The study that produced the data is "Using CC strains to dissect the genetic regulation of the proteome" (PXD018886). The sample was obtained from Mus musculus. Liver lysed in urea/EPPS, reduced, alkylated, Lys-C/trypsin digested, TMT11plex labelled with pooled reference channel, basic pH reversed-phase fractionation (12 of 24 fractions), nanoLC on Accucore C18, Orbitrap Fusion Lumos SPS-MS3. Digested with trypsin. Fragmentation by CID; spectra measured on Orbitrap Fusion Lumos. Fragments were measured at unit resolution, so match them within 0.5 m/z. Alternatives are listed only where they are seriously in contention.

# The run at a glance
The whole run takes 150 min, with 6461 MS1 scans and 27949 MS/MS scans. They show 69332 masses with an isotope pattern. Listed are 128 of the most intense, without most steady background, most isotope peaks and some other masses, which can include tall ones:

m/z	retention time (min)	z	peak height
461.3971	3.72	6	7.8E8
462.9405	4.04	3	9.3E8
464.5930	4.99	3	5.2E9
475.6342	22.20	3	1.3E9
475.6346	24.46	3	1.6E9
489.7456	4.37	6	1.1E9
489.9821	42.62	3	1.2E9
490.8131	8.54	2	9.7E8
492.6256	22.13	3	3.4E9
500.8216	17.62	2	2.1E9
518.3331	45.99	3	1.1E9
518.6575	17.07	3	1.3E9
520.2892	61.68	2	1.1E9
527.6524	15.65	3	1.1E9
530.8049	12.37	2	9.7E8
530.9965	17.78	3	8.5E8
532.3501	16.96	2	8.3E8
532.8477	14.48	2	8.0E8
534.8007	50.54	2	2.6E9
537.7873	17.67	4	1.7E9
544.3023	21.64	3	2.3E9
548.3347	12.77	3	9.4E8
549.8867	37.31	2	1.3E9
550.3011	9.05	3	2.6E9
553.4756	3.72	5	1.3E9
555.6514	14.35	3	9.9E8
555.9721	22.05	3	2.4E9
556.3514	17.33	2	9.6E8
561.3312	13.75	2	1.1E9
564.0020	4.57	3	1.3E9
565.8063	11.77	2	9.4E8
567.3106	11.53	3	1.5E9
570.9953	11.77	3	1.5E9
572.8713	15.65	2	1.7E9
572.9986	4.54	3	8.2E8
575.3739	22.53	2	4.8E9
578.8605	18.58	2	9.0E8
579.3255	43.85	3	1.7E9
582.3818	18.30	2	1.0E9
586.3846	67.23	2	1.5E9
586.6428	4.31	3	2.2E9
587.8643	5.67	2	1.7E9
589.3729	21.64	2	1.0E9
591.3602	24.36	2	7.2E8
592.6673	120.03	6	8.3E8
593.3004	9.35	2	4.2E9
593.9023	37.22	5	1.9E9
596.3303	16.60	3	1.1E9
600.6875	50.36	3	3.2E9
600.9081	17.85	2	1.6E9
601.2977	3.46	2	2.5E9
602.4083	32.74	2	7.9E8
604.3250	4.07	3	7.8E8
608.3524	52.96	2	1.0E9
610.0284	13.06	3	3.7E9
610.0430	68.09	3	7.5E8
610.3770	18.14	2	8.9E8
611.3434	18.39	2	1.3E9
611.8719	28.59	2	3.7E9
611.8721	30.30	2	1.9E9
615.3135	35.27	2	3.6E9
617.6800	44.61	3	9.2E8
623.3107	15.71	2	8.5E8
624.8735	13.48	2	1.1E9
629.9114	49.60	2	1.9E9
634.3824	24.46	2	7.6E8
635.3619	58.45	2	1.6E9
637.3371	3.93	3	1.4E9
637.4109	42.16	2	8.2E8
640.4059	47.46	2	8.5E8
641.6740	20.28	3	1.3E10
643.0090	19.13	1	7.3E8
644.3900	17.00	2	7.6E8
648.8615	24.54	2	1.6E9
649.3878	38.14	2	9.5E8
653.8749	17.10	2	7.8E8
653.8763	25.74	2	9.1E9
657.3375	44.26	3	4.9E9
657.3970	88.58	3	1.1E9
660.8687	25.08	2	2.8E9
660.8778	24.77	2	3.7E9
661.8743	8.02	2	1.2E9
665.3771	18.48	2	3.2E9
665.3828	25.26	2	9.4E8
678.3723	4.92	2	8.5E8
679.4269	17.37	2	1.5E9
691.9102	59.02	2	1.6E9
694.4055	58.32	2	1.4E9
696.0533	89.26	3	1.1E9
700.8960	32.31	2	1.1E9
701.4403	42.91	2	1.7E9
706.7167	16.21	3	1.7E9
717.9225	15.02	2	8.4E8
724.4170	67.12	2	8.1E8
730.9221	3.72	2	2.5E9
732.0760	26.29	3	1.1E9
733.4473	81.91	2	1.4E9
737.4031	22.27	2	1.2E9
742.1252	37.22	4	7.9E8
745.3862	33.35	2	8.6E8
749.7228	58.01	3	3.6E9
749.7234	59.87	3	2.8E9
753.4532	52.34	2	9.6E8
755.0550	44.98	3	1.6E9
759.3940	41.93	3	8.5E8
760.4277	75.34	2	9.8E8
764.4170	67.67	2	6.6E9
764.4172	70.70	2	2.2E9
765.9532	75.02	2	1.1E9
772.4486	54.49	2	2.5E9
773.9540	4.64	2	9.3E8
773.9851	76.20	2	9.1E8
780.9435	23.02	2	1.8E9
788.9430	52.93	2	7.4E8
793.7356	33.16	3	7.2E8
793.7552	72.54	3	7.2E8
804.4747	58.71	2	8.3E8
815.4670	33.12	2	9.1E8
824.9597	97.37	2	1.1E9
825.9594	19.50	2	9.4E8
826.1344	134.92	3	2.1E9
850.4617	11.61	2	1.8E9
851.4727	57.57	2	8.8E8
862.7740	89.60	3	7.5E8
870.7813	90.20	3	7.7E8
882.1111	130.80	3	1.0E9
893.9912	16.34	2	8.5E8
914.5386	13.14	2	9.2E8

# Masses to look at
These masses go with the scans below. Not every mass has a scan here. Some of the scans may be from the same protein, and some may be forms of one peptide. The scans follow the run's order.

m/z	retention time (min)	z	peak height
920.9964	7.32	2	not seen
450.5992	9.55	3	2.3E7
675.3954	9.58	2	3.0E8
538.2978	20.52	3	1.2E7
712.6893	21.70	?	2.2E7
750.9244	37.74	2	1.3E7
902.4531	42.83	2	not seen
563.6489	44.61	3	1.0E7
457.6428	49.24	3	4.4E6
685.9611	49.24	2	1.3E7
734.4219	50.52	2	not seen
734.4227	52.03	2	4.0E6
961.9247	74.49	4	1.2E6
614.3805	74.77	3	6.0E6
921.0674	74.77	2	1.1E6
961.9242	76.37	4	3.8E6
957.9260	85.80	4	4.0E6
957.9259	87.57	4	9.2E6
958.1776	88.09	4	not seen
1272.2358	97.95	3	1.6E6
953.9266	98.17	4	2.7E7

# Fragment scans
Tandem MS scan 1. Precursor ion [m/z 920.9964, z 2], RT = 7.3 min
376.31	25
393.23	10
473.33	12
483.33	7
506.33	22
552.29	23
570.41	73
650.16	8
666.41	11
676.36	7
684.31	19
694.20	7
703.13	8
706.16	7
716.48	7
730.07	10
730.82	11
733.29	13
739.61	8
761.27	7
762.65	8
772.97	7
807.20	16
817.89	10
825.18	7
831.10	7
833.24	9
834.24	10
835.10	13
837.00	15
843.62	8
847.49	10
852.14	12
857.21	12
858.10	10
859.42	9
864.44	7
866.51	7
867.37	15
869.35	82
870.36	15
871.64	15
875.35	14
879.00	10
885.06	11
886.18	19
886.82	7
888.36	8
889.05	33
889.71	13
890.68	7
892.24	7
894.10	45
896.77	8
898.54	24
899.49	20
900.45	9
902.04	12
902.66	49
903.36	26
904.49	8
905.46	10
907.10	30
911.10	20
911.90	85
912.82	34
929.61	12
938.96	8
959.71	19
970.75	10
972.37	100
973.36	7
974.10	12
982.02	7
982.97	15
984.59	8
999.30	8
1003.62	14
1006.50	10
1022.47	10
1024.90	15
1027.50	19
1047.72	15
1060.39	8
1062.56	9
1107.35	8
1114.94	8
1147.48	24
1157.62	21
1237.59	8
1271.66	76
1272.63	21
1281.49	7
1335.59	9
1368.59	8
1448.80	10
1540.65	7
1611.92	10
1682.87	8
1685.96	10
Proposed sequence: (+229.16)-YLSTYDGQNPPK(+229.16) (0.99)
Protein: NF-kappa-B-repressing factor (Nkrf, Q8BY02)
Labelled peaks:
m/z 376.31: y1
m/z 473.33: y2
m/z 570.41: y3
m/z 684.31: y4
m/z 869.35: y6
m/z 984.59: y7
m/z 1147.48: y8
m/z 1335.59: y10
m/z 1448.80: y11
m/z 393.23: b1
m/z 506.33: b2
m/z 972.37: b6
m/z 1157.62: b8
m/z 1271.66: b9
m/z 1368.59: b10
m/z 552.29: y3-H2O
m/z 676.36: b4-H2O
m/z 666.41: a4 or y4-H2O
m/z 911.90: parent-H2O++
m/z 870.36: y6 isotope
m/z 973.36: b6 isotope
m/z 1272.63: b9 isotope

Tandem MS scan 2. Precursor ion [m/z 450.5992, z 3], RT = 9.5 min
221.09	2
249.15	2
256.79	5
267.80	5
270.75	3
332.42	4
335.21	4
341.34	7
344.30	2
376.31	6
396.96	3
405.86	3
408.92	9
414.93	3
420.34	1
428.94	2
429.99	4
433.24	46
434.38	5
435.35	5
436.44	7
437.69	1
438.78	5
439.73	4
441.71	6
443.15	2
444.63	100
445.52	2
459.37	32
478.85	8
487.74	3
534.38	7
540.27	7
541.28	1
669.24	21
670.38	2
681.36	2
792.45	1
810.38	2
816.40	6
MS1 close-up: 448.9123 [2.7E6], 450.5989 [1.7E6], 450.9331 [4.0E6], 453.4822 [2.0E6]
Proposed sequence: (+229.16)-NPVEFTGK(+229.16) (0.99)
Protein: Flavin-containing monooxygenase 5 (Fmo5, P97872)
Labelled peaks:
m/z 376.31: y1
m/z 433.24: y2
m/z 534.38: y3
m/z 267.80: y3++
m/z 681.36: y4
m/z 341.34: y4++
m/z 810.38: y5
m/z 405.86: y5++
m/z 344.30: b1
m/z 540.27: b3
m/z 669.24: b4
m/z 335.21: b4++
m/z 816.40: b5
m/z 408.92: b5++
m/z 459.37: b6++
m/z 487.74: b7++
m/z 478.85: b7-H2O++
m/z 444.63: parent-H2O+++
m/z 434.38: y2 isotope
m/z 541.28: b3 isotope
m/z 670.38: b4 isotope

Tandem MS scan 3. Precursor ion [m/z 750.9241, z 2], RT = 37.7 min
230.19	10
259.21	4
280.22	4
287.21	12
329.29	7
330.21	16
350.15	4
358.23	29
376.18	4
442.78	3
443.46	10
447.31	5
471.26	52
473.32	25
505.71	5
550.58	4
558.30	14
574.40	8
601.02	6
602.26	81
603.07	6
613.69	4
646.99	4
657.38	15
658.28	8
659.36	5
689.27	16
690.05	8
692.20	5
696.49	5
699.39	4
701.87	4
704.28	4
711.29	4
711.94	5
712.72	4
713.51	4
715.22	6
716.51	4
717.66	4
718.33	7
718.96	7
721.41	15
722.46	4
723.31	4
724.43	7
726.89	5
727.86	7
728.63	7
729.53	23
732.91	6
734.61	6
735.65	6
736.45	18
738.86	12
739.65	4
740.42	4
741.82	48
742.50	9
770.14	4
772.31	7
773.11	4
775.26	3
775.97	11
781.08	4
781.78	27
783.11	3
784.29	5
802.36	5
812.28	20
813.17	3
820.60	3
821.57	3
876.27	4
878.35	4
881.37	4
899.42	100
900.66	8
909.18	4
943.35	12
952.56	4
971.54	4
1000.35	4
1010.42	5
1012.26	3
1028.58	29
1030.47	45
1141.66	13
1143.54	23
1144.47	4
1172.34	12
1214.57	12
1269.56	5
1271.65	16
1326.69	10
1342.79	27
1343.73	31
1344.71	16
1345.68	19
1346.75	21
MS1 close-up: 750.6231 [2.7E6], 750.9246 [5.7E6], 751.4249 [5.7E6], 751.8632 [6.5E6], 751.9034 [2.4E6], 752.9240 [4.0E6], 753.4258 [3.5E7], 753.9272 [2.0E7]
Proposed sequence: (+229.16)-GAIMPISELQGR (0.99)
Protein: Flavin-containing monooxygenase 5 (Fmo5, P97872)
Labelled peaks:
m/z 473.32: y4
m/z 689.27: y6
m/z 802.36: y7
m/z 899.42: y8
m/z 1030.47: y9
m/z 1143.54: y10
m/z 1214.57: y11
m/z 287.21: b1
m/z 358.23: b2
m/z 471.26: b3
m/z 699.39: b5
m/z 1028.58: b8
m/z 1141.66: b9
m/z 1269.56: b10
m/z 1326.69: b11
m/z 1010.42: b8-H2O
m/z 259.21: a1
m/z 330.21: a2
m/z 602.26: y5 or b4
m/z 741.82: parent-H2O++
m/z 1144.47: y10 isotope

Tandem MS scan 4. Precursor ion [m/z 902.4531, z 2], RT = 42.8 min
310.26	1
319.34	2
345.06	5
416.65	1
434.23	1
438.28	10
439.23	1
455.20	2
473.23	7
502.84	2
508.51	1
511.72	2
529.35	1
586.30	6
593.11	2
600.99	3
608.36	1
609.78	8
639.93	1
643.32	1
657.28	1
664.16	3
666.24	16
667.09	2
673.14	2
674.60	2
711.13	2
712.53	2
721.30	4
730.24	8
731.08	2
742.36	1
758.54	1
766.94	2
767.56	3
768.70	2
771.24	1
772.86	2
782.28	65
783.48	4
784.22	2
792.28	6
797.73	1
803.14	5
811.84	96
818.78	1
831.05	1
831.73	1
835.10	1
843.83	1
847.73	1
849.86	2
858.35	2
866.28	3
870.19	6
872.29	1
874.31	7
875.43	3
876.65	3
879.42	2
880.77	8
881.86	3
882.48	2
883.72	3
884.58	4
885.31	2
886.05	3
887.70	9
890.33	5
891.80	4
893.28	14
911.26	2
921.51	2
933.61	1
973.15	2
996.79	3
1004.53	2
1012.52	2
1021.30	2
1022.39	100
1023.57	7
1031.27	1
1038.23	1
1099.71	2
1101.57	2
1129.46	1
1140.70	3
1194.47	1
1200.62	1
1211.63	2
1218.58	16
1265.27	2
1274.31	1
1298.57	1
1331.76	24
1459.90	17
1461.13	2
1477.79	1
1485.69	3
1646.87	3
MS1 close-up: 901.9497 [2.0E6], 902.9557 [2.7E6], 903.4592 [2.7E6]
Proposed sequence: (+229.16)-AYEAQTEPVLQYY (0.99)
Protein: GTP:AMP phosphotransferase AK3, mitochondrial (Ak3, Q9WTP7)
Labelled peaks:
m/z 345.06: y2
m/z 473.23: y3
m/z 586.30: y4
m/z 782.28: y6
m/z 1211.63: y10
m/z 593.11: b3
m/z 664.16: b4
m/z 792.28: b5
m/z 1022.39: b7
m/z 1218.58: b9
m/z 1331.76: b10
m/z 1459.90: b11
m/z 1485.69: y12-H2O
m/z 1004.53: b7-H2O
m/z 783.48: y6 isotope
m/z 1023.57: b7 isotope

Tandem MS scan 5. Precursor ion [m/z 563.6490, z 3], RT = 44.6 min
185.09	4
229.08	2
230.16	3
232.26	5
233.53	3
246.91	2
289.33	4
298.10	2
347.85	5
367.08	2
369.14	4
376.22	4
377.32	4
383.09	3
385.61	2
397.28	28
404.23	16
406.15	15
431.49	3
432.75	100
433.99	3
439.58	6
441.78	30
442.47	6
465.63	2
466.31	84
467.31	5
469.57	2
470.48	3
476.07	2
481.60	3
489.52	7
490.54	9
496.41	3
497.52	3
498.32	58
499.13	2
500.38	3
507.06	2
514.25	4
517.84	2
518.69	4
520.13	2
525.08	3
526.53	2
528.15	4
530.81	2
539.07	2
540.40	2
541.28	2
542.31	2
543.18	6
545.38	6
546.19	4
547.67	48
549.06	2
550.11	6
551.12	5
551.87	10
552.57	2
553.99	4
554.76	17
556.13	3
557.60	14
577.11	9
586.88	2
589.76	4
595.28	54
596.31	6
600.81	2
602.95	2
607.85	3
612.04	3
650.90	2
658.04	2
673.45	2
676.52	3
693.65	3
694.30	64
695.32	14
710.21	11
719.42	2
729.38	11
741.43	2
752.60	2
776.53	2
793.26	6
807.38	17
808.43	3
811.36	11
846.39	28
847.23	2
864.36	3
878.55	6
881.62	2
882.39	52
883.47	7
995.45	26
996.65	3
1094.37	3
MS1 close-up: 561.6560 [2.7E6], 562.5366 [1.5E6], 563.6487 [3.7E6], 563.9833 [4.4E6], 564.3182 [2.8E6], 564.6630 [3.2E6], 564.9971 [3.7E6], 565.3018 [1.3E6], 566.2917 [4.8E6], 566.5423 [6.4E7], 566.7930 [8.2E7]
Proposed sequence: (+229.16)-FAVYTALVEPHGR (0.99)
Protein: Serine hydroxymethyltransferase, cytosolic (Shmt1, P50431)
Labelled peaks:
m/z 369.14: y3
m/z 466.31: y4
m/z 595.28: y5
m/z 694.30: y6
m/z 807.38: y7
m/z 404.23: y7++
m/z 490.54: y9++
m/z 710.21: b4
m/z 811.36: b5
m/z 406.15: b5++
m/z 882.39: b6
m/z 441.78: b6++
m/z 995.45: b7
m/z 498.32: b7++
m/z 547.67: b8++
m/z 729.38: b11++
m/z 432.75: b6-H2O++
m/z 557.60: parent-H2O+++
m/z 467.31: y4 isotope
m/z 596.31: y5 isotope
m/z 695.32: y6 isotope
m/z 808.43: y7 isotope
m/z 883.47: b6 isotope

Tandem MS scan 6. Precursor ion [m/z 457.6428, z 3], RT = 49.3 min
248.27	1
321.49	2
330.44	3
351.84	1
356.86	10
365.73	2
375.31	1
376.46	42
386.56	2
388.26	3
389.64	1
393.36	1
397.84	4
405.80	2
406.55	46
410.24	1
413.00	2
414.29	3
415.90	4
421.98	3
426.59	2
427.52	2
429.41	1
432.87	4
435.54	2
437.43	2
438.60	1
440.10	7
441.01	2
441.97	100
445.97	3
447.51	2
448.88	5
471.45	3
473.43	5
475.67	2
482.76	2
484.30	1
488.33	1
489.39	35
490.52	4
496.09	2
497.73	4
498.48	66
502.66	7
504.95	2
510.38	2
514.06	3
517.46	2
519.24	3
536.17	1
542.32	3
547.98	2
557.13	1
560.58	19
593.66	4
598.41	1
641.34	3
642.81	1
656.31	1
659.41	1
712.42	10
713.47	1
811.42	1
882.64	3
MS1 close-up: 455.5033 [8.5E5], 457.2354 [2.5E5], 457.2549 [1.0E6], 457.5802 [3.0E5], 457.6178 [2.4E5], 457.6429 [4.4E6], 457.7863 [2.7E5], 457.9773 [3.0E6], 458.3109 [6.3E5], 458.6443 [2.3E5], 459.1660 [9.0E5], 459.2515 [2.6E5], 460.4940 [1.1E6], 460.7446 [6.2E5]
Proposed sequence: (+229.16)-AIAGVAVALK(+229.16) (0.99)
Protein: Serine hydroxymethyltransferase, cytosolic (Shmt1, P50431)
Labelled peaks:
m/z 376.46: y1
m/z 489.39: y2
m/z 560.58: y3
m/z 414.29: b2
m/z 542.32: b4
m/z 712.42: b6
m/z 356.86: b6++
m/z 406.55: b7++
m/z 882.64: b8
m/z 441.97: b8++
m/z 498.48: b9++
m/z 490.52: y2 isotope
m/z 713.47: b6 isotope

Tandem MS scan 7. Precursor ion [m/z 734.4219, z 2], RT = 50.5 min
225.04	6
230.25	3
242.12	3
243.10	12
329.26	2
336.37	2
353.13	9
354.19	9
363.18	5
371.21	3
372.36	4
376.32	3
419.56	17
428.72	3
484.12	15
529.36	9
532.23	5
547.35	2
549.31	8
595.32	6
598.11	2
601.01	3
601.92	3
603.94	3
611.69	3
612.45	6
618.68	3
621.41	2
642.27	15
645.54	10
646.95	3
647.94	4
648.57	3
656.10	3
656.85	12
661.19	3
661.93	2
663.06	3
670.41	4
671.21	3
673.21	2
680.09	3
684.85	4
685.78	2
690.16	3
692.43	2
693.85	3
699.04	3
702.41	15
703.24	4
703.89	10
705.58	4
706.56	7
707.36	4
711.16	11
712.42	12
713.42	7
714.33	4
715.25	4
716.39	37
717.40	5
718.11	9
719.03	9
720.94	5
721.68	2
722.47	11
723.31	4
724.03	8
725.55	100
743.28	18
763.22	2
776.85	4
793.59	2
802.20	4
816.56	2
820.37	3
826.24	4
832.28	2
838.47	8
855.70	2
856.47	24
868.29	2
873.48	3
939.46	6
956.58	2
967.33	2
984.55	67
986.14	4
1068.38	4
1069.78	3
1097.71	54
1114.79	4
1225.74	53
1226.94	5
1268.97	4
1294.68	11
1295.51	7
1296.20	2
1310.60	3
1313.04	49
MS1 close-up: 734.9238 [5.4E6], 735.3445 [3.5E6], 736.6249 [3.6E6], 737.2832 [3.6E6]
Proposed sequence: (+229.16)-GIELTLQIQSH (0.99)
Protein: Serine hydroxymethyltransferase, cytosolic (Shmt1, P50431)
Labelled peaks:
m/z 243.10: y2
m/z 371.21: y3
m/z 484.12: y4
m/z 939.46: y8
m/z 529.36: b3
m/z 642.27: b4
m/z 743.28: b5
m/z 856.47: b6
m/z 984.55: b7
m/z 1097.71: b8
m/z 1225.74: b9
m/z 1313.04: b10
m/z 225.04: y2-H2O
m/z 353.13: y3-H2O
m/z 595.32: y5-NH3
m/z 838.47: b6-H2O
m/z 1294.68: b10-H2O
m/z 372.36: a2
m/z 354.19: y3-NH3 or y6-H2O++
m/z 1226.94: b9 isotope
m/z 1295.51: b10-H2O isotope

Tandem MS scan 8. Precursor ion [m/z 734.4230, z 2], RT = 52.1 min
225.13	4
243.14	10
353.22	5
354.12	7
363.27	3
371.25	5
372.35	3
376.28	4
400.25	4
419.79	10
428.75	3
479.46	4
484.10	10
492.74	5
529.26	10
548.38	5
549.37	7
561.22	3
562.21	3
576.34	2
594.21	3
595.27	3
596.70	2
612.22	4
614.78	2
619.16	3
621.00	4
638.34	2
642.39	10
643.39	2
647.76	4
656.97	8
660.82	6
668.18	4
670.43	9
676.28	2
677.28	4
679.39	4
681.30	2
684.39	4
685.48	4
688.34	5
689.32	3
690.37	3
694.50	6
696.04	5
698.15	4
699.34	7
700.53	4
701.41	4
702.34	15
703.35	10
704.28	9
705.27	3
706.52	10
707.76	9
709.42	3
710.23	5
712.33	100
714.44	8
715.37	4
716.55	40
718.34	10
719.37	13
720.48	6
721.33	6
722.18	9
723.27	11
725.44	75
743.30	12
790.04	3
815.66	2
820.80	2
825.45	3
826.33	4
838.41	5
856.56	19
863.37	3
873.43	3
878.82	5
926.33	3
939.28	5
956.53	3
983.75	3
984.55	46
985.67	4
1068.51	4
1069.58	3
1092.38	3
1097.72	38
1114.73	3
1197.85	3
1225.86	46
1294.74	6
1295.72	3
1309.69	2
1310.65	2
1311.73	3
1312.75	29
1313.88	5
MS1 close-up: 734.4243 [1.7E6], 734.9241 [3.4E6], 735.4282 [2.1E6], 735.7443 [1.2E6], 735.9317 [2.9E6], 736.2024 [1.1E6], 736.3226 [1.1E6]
Same precursor as scan 7, but 2 min later. The peaks in common include scan 7's b6, b7, b8, b9, b10, y2, y3 and y4.
Proposed sequence: (+229.16)-GIELTLQIQSH (0.99)
Protein: Serine hydroxymethyltransferase, cytosolic (Shmt1, P50431)
Labelled peaks:
m/z 243.14: y2
m/z 371.25: y3
m/z 484.10: y4
m/z 612.22: y5
m/z 826.33: y7
m/z 1068.51: y9
m/z 400.25: b2
m/z 529.26: b3
m/z 642.39: b4
m/z 743.30: b5
m/z 856.56: b6
m/z 984.55: b7
m/z 1097.72: b8
m/z 1225.86: b9
m/z 1312.75: b10
m/z 225.13: y2-H2O
m/z 353.22: y3-H2O
m/z 595.27: y5-NH3
m/z 1294.74: b10-H2O
m/z 643.39: b4 isotope
m/z 985.67: b7 isotope
m/z 1069.58: y9 isotope
m/z 1313.88: b10 isotope

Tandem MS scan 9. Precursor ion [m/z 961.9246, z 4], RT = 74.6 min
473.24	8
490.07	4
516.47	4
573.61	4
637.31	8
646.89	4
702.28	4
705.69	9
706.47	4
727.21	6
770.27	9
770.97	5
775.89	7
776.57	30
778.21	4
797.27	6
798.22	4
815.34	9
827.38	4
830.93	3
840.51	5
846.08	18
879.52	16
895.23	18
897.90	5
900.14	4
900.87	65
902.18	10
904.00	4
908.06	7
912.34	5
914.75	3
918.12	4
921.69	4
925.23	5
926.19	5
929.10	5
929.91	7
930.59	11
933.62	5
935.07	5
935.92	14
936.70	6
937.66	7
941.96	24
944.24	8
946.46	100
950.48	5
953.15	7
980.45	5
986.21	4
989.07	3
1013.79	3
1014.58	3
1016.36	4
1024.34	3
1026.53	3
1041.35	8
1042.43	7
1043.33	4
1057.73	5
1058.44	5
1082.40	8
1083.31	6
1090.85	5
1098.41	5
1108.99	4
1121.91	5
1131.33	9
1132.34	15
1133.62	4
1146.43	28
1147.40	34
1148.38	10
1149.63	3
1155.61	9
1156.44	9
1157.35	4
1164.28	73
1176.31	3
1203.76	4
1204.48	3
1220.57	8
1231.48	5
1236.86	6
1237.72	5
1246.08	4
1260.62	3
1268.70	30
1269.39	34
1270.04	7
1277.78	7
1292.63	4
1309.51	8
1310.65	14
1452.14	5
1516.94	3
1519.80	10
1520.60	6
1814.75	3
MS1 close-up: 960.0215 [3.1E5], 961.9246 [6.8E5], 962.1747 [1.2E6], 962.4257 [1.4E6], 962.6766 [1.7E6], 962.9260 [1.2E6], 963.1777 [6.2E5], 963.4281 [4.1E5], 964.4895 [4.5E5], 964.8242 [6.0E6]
Proposed sequence: (+229.16)-EMM(+15.99)C(+57.02)FSDYPIPDHYPNYM(+15.99)HNSQVLEYFR (0.60); (+229.16)-EM(+15.99)MC(+57.02)FSDYPIPDHYPNYM(+15.99)HNSQVLEYFR (0.35)
Protein: Flavin-containing monooxygenase 5 (Fmo5, P97872)
Labelled peaks (best match):
m/z 1041.35: y8
m/z 1155.61: y9
m/z 1292.63: y10
m/z 989.07: y15++
m/z 1057.73: y16++
m/z 705.69: y16+++
m/z 1268.70: y20++
m/z 846.08: y20+++
m/z 900.87: y21+++
m/z 637.31: b3
m/z 797.27: b4
m/z 944.24: b5
m/z 1146.43: b7
m/z 1309.51: b8
m/z 1519.80: b10
m/z 1203.76: b17++
m/z 770.27: y18-H2O+++
m/z 798.22: b4 isotope

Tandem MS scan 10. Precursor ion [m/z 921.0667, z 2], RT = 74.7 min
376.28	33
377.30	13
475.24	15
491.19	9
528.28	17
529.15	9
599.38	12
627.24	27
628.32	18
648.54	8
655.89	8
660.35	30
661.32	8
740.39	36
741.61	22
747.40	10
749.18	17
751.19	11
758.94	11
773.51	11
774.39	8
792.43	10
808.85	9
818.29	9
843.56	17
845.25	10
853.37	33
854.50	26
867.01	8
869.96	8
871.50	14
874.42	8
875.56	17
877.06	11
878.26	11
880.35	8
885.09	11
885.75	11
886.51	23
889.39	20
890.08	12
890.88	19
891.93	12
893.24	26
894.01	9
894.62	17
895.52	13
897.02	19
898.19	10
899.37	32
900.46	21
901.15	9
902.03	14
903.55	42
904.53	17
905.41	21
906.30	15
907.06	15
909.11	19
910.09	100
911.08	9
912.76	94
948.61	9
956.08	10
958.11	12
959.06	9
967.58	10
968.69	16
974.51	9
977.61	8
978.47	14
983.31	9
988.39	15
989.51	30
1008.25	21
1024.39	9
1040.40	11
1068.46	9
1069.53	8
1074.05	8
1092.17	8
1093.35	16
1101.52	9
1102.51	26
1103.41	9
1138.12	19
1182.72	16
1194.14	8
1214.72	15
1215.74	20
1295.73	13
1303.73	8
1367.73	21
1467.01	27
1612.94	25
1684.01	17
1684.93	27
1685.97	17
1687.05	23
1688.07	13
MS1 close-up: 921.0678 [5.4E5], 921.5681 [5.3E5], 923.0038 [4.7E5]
Proposed sequence: (+229.16)-PSNVLINTLGQVK(+229.16) (0.99)
Protein: Dual specificity mitogen-activated protein kinase kinase 6 (Map2k6, P70236)
Labelled peaks:
m/z 376.28: y1
m/z 475.24: y2
m/z 660.35: y4
m/z 773.51: y5
m/z 874.42: y6
m/z 988.39: y7
m/z 1101.52: y8
m/z 1214.72: y9
m/z 528.28: b3
m/z 627.24: b4
m/z 740.39: b5
m/z 853.37: b6
m/z 967.58: b7
m/z 1068.46: b8
m/z 648.54: y10-H2O++
m/z 661.32: y4 isotope

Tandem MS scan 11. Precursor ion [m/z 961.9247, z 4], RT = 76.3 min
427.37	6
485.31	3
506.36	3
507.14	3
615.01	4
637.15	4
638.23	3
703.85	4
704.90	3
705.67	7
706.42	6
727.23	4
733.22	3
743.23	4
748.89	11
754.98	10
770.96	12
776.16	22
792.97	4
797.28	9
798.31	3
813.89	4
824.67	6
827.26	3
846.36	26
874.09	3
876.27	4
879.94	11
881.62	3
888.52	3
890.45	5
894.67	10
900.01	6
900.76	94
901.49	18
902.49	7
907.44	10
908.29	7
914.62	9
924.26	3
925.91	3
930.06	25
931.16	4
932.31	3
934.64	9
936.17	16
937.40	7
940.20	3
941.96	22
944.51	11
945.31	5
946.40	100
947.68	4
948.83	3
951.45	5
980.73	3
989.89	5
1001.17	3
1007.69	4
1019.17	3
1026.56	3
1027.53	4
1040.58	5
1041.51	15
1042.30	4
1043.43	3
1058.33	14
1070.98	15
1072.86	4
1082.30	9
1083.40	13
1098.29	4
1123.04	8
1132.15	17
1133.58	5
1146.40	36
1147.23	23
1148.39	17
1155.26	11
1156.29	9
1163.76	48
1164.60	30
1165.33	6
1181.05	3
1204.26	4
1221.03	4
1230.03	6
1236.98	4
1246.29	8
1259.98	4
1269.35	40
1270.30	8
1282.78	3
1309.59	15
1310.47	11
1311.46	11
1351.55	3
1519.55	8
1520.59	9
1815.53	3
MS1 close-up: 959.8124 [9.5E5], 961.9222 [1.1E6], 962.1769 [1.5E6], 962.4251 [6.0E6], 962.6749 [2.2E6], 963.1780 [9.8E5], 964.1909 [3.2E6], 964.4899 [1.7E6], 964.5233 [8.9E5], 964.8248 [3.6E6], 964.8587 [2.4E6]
Proposed sequence: (+229.16)-EM(+15.99)MC(+57.02)FSDYPIPDHYPNYM(+15.99)HNSQVLEYFR (0.75); (+229.16)-EMM(+15.99)C(+57.02)FSDYPIPDHYPNYM(+15.99)HNSQVLEYFR (0.20)
Protein: Flavin-containing monooxygenase 5 (Fmo5, P97872)
Labelled peaks (best match):
m/z 485.31: y3
m/z 727.23: y5
m/z 1041.51: y8
m/z 907.44: y14++
m/z 1163.76: y18++
m/z 776.16: y18+++
m/z 846.36: y20+++
m/z 900.76: y21+++
m/z 506.36: b2
m/z 637.15: b3
m/z 797.28: b4
m/z 944.51: b5
m/z 1146.40: b7
m/z 1309.59: b8
m/z 1519.55: b10
m/z 798.31: b4 isotope
m/z 1147.23: b7 isotope
m/z 1310.47: b8 isotope
m/z 1520.59: b10 isotope

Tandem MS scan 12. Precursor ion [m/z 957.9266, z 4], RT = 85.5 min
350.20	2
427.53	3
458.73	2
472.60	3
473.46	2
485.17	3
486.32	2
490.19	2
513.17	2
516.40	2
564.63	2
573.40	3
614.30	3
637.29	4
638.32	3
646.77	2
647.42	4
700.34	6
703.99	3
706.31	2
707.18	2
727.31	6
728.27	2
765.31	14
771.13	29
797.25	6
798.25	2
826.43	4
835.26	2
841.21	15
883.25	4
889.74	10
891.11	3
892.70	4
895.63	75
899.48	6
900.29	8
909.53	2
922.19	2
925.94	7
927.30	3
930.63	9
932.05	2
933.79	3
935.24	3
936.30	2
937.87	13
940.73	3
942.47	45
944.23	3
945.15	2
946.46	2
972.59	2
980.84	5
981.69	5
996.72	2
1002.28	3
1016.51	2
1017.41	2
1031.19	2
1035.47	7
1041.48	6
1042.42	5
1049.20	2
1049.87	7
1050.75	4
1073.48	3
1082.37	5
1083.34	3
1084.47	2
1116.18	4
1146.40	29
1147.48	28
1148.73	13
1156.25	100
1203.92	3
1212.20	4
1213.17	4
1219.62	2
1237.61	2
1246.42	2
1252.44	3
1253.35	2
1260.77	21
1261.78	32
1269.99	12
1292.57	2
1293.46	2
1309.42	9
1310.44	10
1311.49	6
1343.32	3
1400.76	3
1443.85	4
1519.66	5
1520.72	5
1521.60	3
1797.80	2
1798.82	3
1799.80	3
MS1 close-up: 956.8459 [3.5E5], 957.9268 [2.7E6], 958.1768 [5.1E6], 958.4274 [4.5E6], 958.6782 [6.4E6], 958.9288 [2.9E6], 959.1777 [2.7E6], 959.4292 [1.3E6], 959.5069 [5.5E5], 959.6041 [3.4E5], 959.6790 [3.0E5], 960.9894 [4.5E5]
Proposed sequence: (+229.16)-EMM(+15.99)C(+57.02)FSDYPIPDHYPNYMHNSQVLEYFR (0.75); (+229.16)-EM(+15.99)MC(+57.02)FSDYPIPDHYPNYMHNSQVLEYFR (0.20)
Protein: Flavin-containing monooxygenase 5 (Fmo5, P97872)
Labelled peaks (best match):
m/z 485.17: y3
m/z 614.30: y4
m/z 727.31: y5
m/z 826.43: y6
m/z 1041.48: y8
m/z 1292.57: y10
m/z 1797.80: y14
m/z 899.48: y14++
m/z 980.84: y15++
m/z 771.13: y18+++
m/z 1212.20: y19++
m/z 1260.77: y20++
m/z 490.19: b2
m/z 637.29: b3
m/z 797.25: b4
m/z 944.23: b5
m/z 1146.40: b7
m/z 1309.42: b8
m/z 1519.66: b10
m/z 728.27: y5 isotope
m/z 798.25: b4 isotope
m/z 1042.42: y8 isotope
m/z 1520.72: b10 isotope

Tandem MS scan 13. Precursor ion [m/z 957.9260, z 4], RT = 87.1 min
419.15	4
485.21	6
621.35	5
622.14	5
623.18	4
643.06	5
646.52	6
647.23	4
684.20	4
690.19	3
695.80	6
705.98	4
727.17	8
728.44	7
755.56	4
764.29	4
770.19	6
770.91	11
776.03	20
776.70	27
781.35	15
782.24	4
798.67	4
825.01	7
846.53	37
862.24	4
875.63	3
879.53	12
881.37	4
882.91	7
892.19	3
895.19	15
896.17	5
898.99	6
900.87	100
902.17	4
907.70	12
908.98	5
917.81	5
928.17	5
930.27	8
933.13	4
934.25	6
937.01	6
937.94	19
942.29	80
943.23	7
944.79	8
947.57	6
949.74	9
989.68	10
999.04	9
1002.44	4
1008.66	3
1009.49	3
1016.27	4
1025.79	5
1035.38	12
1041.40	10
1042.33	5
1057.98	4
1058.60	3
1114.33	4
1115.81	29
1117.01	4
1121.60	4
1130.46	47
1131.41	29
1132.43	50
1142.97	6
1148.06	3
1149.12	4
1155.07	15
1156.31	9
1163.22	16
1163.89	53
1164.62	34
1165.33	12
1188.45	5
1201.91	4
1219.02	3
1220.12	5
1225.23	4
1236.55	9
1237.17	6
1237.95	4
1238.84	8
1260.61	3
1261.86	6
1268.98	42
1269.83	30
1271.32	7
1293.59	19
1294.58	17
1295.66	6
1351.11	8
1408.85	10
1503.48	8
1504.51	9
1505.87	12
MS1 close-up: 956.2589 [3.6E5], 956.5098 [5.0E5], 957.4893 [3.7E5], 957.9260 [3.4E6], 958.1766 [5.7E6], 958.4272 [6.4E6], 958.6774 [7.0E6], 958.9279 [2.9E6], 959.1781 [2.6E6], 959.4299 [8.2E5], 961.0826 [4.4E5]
Proposed sequence: (+229.16)-EMMC(+57.02)FSDYPIPDHYPNYM(+15.99)HNSQVLEYFR (0.99)
Protein: Flavin-containing monooxygenase 5 (Fmo5, P97872)
Labelled peaks:
m/z 485.21: y3
m/z 1041.40: y8
m/z 907.70: y14++
m/z 1163.89: y18++
m/z 1220.12: y19++
m/z 846.53: y20+++
m/z 900.87: y21+++
m/z 621.35: b3
m/z 781.35: b4
m/z 1130.46: b7
m/z 1293.59: b8
m/z 1503.48: b10
m/z 1268.98: b18++ or y20++
m/z 782.24: b4 isotope
m/z 1042.33: y8 isotope
m/z 1131.41: b7 isotope
m/z 1294.58: b8 isotope
m/z 1504.51: b10 isotope

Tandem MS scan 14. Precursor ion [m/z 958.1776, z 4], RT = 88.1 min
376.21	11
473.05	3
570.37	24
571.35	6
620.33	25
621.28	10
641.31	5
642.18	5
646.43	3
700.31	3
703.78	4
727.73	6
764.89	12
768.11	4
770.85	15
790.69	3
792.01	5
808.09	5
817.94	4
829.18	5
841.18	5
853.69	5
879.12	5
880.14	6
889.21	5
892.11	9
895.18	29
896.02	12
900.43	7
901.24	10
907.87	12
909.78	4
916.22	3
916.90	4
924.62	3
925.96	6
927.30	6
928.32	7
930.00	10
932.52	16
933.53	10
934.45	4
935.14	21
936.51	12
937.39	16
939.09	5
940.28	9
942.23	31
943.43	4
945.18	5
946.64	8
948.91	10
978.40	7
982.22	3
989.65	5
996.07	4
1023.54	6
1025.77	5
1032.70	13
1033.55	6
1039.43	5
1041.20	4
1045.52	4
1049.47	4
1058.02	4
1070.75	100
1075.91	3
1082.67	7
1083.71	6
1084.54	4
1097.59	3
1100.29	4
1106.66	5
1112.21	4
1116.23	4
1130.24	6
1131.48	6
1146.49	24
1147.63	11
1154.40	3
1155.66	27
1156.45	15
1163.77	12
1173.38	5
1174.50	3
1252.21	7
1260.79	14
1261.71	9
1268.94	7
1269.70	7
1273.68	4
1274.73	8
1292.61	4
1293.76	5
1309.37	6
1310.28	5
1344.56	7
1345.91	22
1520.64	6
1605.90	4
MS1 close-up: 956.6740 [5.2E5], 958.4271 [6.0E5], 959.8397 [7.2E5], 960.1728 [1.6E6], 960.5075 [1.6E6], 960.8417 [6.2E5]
Proposed sequence: (+229.16)-EMM(+15.99)C(+57.02)FSDYPIPDHYPNYMHNSQVLEYFR isolated at M+1 (0.35); (+229.16)-EM(+15.99)MC(+57.02)FSDYPIPDHYPNYMHNSQVLEYFR isolated at M+1 (0.30); (+229.16)-EMMC(+57.02)FSDYPIPDHYPNYM(+15.99)HNSQVLEYFR isolated at M+1 (0.10)
Protein: Flavin-containing monooxygenase 5 (Fmo5, P97872), if the peptide is right
Labelled peaks (best match):
m/z 1292.61: y10
m/z 1049.47: y16++
m/z 770.85: y18+++
m/z 1260.79: y20++
m/z 895.18: y21+++
m/z 1146.49: b7
m/z 1309.37: b8
m/z 935.14: b13++
m/z 892.11: b19+++
m/z 936.51: y7-H2O
m/z 937.39: y7-NH3
m/z 1023.54: y8-H2O
m/z 1155.66: y9 or y18++
m/z 1147.63: b7 isotope
m/z 1310.28: b8 isotope

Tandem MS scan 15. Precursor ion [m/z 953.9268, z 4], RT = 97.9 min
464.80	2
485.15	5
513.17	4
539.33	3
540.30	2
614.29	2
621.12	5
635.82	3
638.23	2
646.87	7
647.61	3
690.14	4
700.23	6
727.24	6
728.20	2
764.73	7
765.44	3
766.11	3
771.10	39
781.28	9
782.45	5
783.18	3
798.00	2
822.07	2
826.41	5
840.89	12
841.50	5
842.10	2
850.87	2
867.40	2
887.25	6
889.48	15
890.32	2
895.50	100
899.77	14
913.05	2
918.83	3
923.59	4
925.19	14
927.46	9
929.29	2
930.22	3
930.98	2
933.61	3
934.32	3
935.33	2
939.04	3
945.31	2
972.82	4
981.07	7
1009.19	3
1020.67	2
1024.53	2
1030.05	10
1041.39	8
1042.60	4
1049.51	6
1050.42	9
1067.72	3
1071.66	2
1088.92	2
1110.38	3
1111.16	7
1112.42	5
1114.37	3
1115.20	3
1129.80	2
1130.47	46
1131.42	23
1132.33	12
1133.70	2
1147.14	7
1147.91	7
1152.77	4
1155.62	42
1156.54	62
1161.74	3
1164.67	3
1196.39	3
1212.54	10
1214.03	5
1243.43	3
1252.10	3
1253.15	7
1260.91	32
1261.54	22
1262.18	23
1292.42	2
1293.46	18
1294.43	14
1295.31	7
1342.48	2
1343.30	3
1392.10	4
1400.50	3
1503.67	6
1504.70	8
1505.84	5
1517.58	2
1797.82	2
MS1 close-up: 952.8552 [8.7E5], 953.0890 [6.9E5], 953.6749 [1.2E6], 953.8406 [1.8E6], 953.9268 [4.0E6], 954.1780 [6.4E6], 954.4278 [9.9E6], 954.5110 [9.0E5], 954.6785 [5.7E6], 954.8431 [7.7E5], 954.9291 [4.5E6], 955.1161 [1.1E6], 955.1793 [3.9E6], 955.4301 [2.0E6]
Relative to scan 13, this peptide measures about 16.00 Da lighter. Recurring here: scan 13's b3, b4, b7, b8, b10, y3 and y8. Moved by the same mass, divided by the ion's charge: that scan's y14++ to 899.77, y19++ to 1212.54, y20+++ to 840.89, y21+++ to 895.50.
Proposed sequence: (+229.16)-EMMC(+57.02)FSDYPIPDHYPNYMHNSQVLEYFR (0.99)
Protein: Flavin-containing monooxygenase 5 (Fmo5, P97872)
Labelled peaks:
m/z 485.15: y3
m/z 614.29: y4
m/z 727.24: y5
m/z 826.41: y6
m/z 1041.39: y8
m/z 1797.82: y14
m/z 899.77: y14++
m/z 981.07: y15++
m/z 1049.51: y16++
m/z 771.10: y18+++
m/z 1212.54: y19++
m/z 840.89: y20+++
m/z 895.50: y21+++
m/z 621.12: b3
m/z 781.28: b4
m/z 1130.47: b7
m/z 1293.46: b8
m/z 1503.67: b10
m/z 1112.42: b7-H2O
m/z 889.48: y21-H2O+++ or y21-NH3+++
m/z 1155.62: y9 or y18++
m/z 1260.91: b18++ or y20++
m/z 728.20: y5 isotope
m/z 782.45: b4 isotope
m/z 1131.42: b7 isotope
m/z 1294.43: b8 isotope

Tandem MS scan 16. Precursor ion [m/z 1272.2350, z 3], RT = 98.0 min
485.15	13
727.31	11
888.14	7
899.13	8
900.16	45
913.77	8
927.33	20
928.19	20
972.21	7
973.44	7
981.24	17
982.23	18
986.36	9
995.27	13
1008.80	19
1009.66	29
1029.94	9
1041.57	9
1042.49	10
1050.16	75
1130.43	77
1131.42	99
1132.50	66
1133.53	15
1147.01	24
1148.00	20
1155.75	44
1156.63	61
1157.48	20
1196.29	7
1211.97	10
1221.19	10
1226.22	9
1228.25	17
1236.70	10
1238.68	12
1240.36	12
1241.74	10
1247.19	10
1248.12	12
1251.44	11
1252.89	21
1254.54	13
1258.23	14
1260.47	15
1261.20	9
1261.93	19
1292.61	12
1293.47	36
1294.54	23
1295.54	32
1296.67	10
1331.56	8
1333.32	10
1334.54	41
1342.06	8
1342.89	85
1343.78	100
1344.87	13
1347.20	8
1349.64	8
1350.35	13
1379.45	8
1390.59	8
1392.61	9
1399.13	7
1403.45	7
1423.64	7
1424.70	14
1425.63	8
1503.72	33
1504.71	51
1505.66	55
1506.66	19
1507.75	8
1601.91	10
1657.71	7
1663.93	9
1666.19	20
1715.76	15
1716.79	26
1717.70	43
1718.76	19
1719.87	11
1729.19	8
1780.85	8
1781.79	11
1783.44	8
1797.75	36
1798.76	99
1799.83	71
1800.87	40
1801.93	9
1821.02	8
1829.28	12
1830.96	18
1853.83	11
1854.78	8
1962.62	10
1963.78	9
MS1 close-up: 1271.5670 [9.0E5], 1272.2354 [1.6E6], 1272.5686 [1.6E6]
Proposed sequence: (+229.16)-EMMC(+57.02)FSDYPIPDHYPNYMHNSQVLEYFR isolated at M+2 (0.75); (+229.16)-EMMC(+57.02)FSDYPIPDHYPNYMHN(+0.98)SQVLEYFR isolated at M+1 (0.10); (+229.16)-EMMC(+57.02)FSDYPIPDHYPN(+0.98)YMHNSQVLEYFR isolated at M+1 (0.05)
Protein: Flavin-containing monooxygenase 5 (Fmo5, P97872)
Labelled peaks (best match):
m/z 485.15: y3
m/z 727.31: y5
m/z 1041.57: y8
m/z 1292.61: y10
m/z 1423.64: y11
m/z 1797.75: y14
m/z 981.24: y15++
m/z 1211.97: y19++
m/z 1260.47: y20++
m/z 1342.06: y21++
m/z 1130.43: b7
m/z 1293.47: b8
m/z 1390.59: b9
m/z 1503.72: b10
m/z 1715.76: b12
m/z 1008.80: b14++
m/z 972.21: y15-H2O++
m/z 1155.75: y18++ or y9
m/z 1294.54: b8 isotope

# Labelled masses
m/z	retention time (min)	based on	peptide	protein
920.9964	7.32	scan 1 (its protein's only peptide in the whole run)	(+229.16)-YLSTYDGQNPPK(+229.16)	Nkrf (rests on one peptide)
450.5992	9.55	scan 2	(+229.16)-NPVEFTGK(+229.16)	Fmo5
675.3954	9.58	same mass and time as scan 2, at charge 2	(+229.16)-NPVEFTGK(+229.16)	Fmo5
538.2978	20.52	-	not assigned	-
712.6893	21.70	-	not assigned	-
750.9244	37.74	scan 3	(+229.16)-GAIMPISELQGR	Fmo5
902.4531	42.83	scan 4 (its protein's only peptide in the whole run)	(+229.16)-AYEAQTEPVLQYY	Ak3 (rests on one peptide)
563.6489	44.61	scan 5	(+229.16)-FAVYTALVEPHGR	Shmt1
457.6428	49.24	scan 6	(+229.16)-AIAGVAVALK(+229.16)	Shmt1
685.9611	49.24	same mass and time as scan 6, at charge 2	(+229.16)-AIAGVAVALK(+229.16)	Shmt1
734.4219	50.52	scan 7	(+229.16)-GIELTLQIQSH	Shmt1
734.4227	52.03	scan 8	(+229.16)-GIELTLQIQSH	Shmt1
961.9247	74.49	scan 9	(+229.16)-EMM(+15.99)C(+57.02)FSDYPIPDHYPNYM(+15.99)HNSQVLEYFR (site uncertain)	Fmo5
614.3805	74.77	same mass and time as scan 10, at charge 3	(+229.16)-PSNVLINTLGQVK(+229.16)	Map2k6
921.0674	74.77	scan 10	(+229.16)-PSNVLINTLGQVK(+229.16)	Map2k6
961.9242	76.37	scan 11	(+229.16)-EM(+15.99)MC(+57.02)FSDYPIPDHYPNYM(+15.99)HNSQVLEYFR (site uncertain)	Fmo5
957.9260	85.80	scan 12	(+229.16)-EMM(+15.99)C(+57.02)FSDYPIPDHYPNYMHNSQVLEYFR (site uncertain)	Fmo5
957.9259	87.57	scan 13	(+229.16)-EMMC(+57.02)FSDYPIPDHYPNYM(+15.99)HNSQVLEYFR	Fmo5
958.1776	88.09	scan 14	(+229.16)-EMM(+15.99)C(+57.02)FSDYPIPDHYPNYMHNSQVLEYFR isolated at M+1 (only a guess)	Fmo5, if the peptide is right
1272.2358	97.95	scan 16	(+229.16)-EMMC(+57.02)FSDYPIPDHYPNYMHNSQVLEYFR isolated at M+2 (uncertain)	Fmo5
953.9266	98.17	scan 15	(+229.16)-EMMC(+57.02)FSDYPIPDHYPNYMHNSQVLEYFR	Fmo5

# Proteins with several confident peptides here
- Scans 2, 3, 9, 11, 12, 13, 15 and 16: 3 peptides of Flavin-containing monooxygenase 5 (Fmo5, P97872). These scans cover residues 66-93, 179-186 and 376-387 of its 533 residues. Scan 14 may belong here too.
- Scans 5, 6, 7 and 8: 3 peptides of Serine hydroxymethyltransferase, cytosolic (Shmt1, P50431). These scans cover residues 119-131, 302-311 and 422-432 of its 478 residues.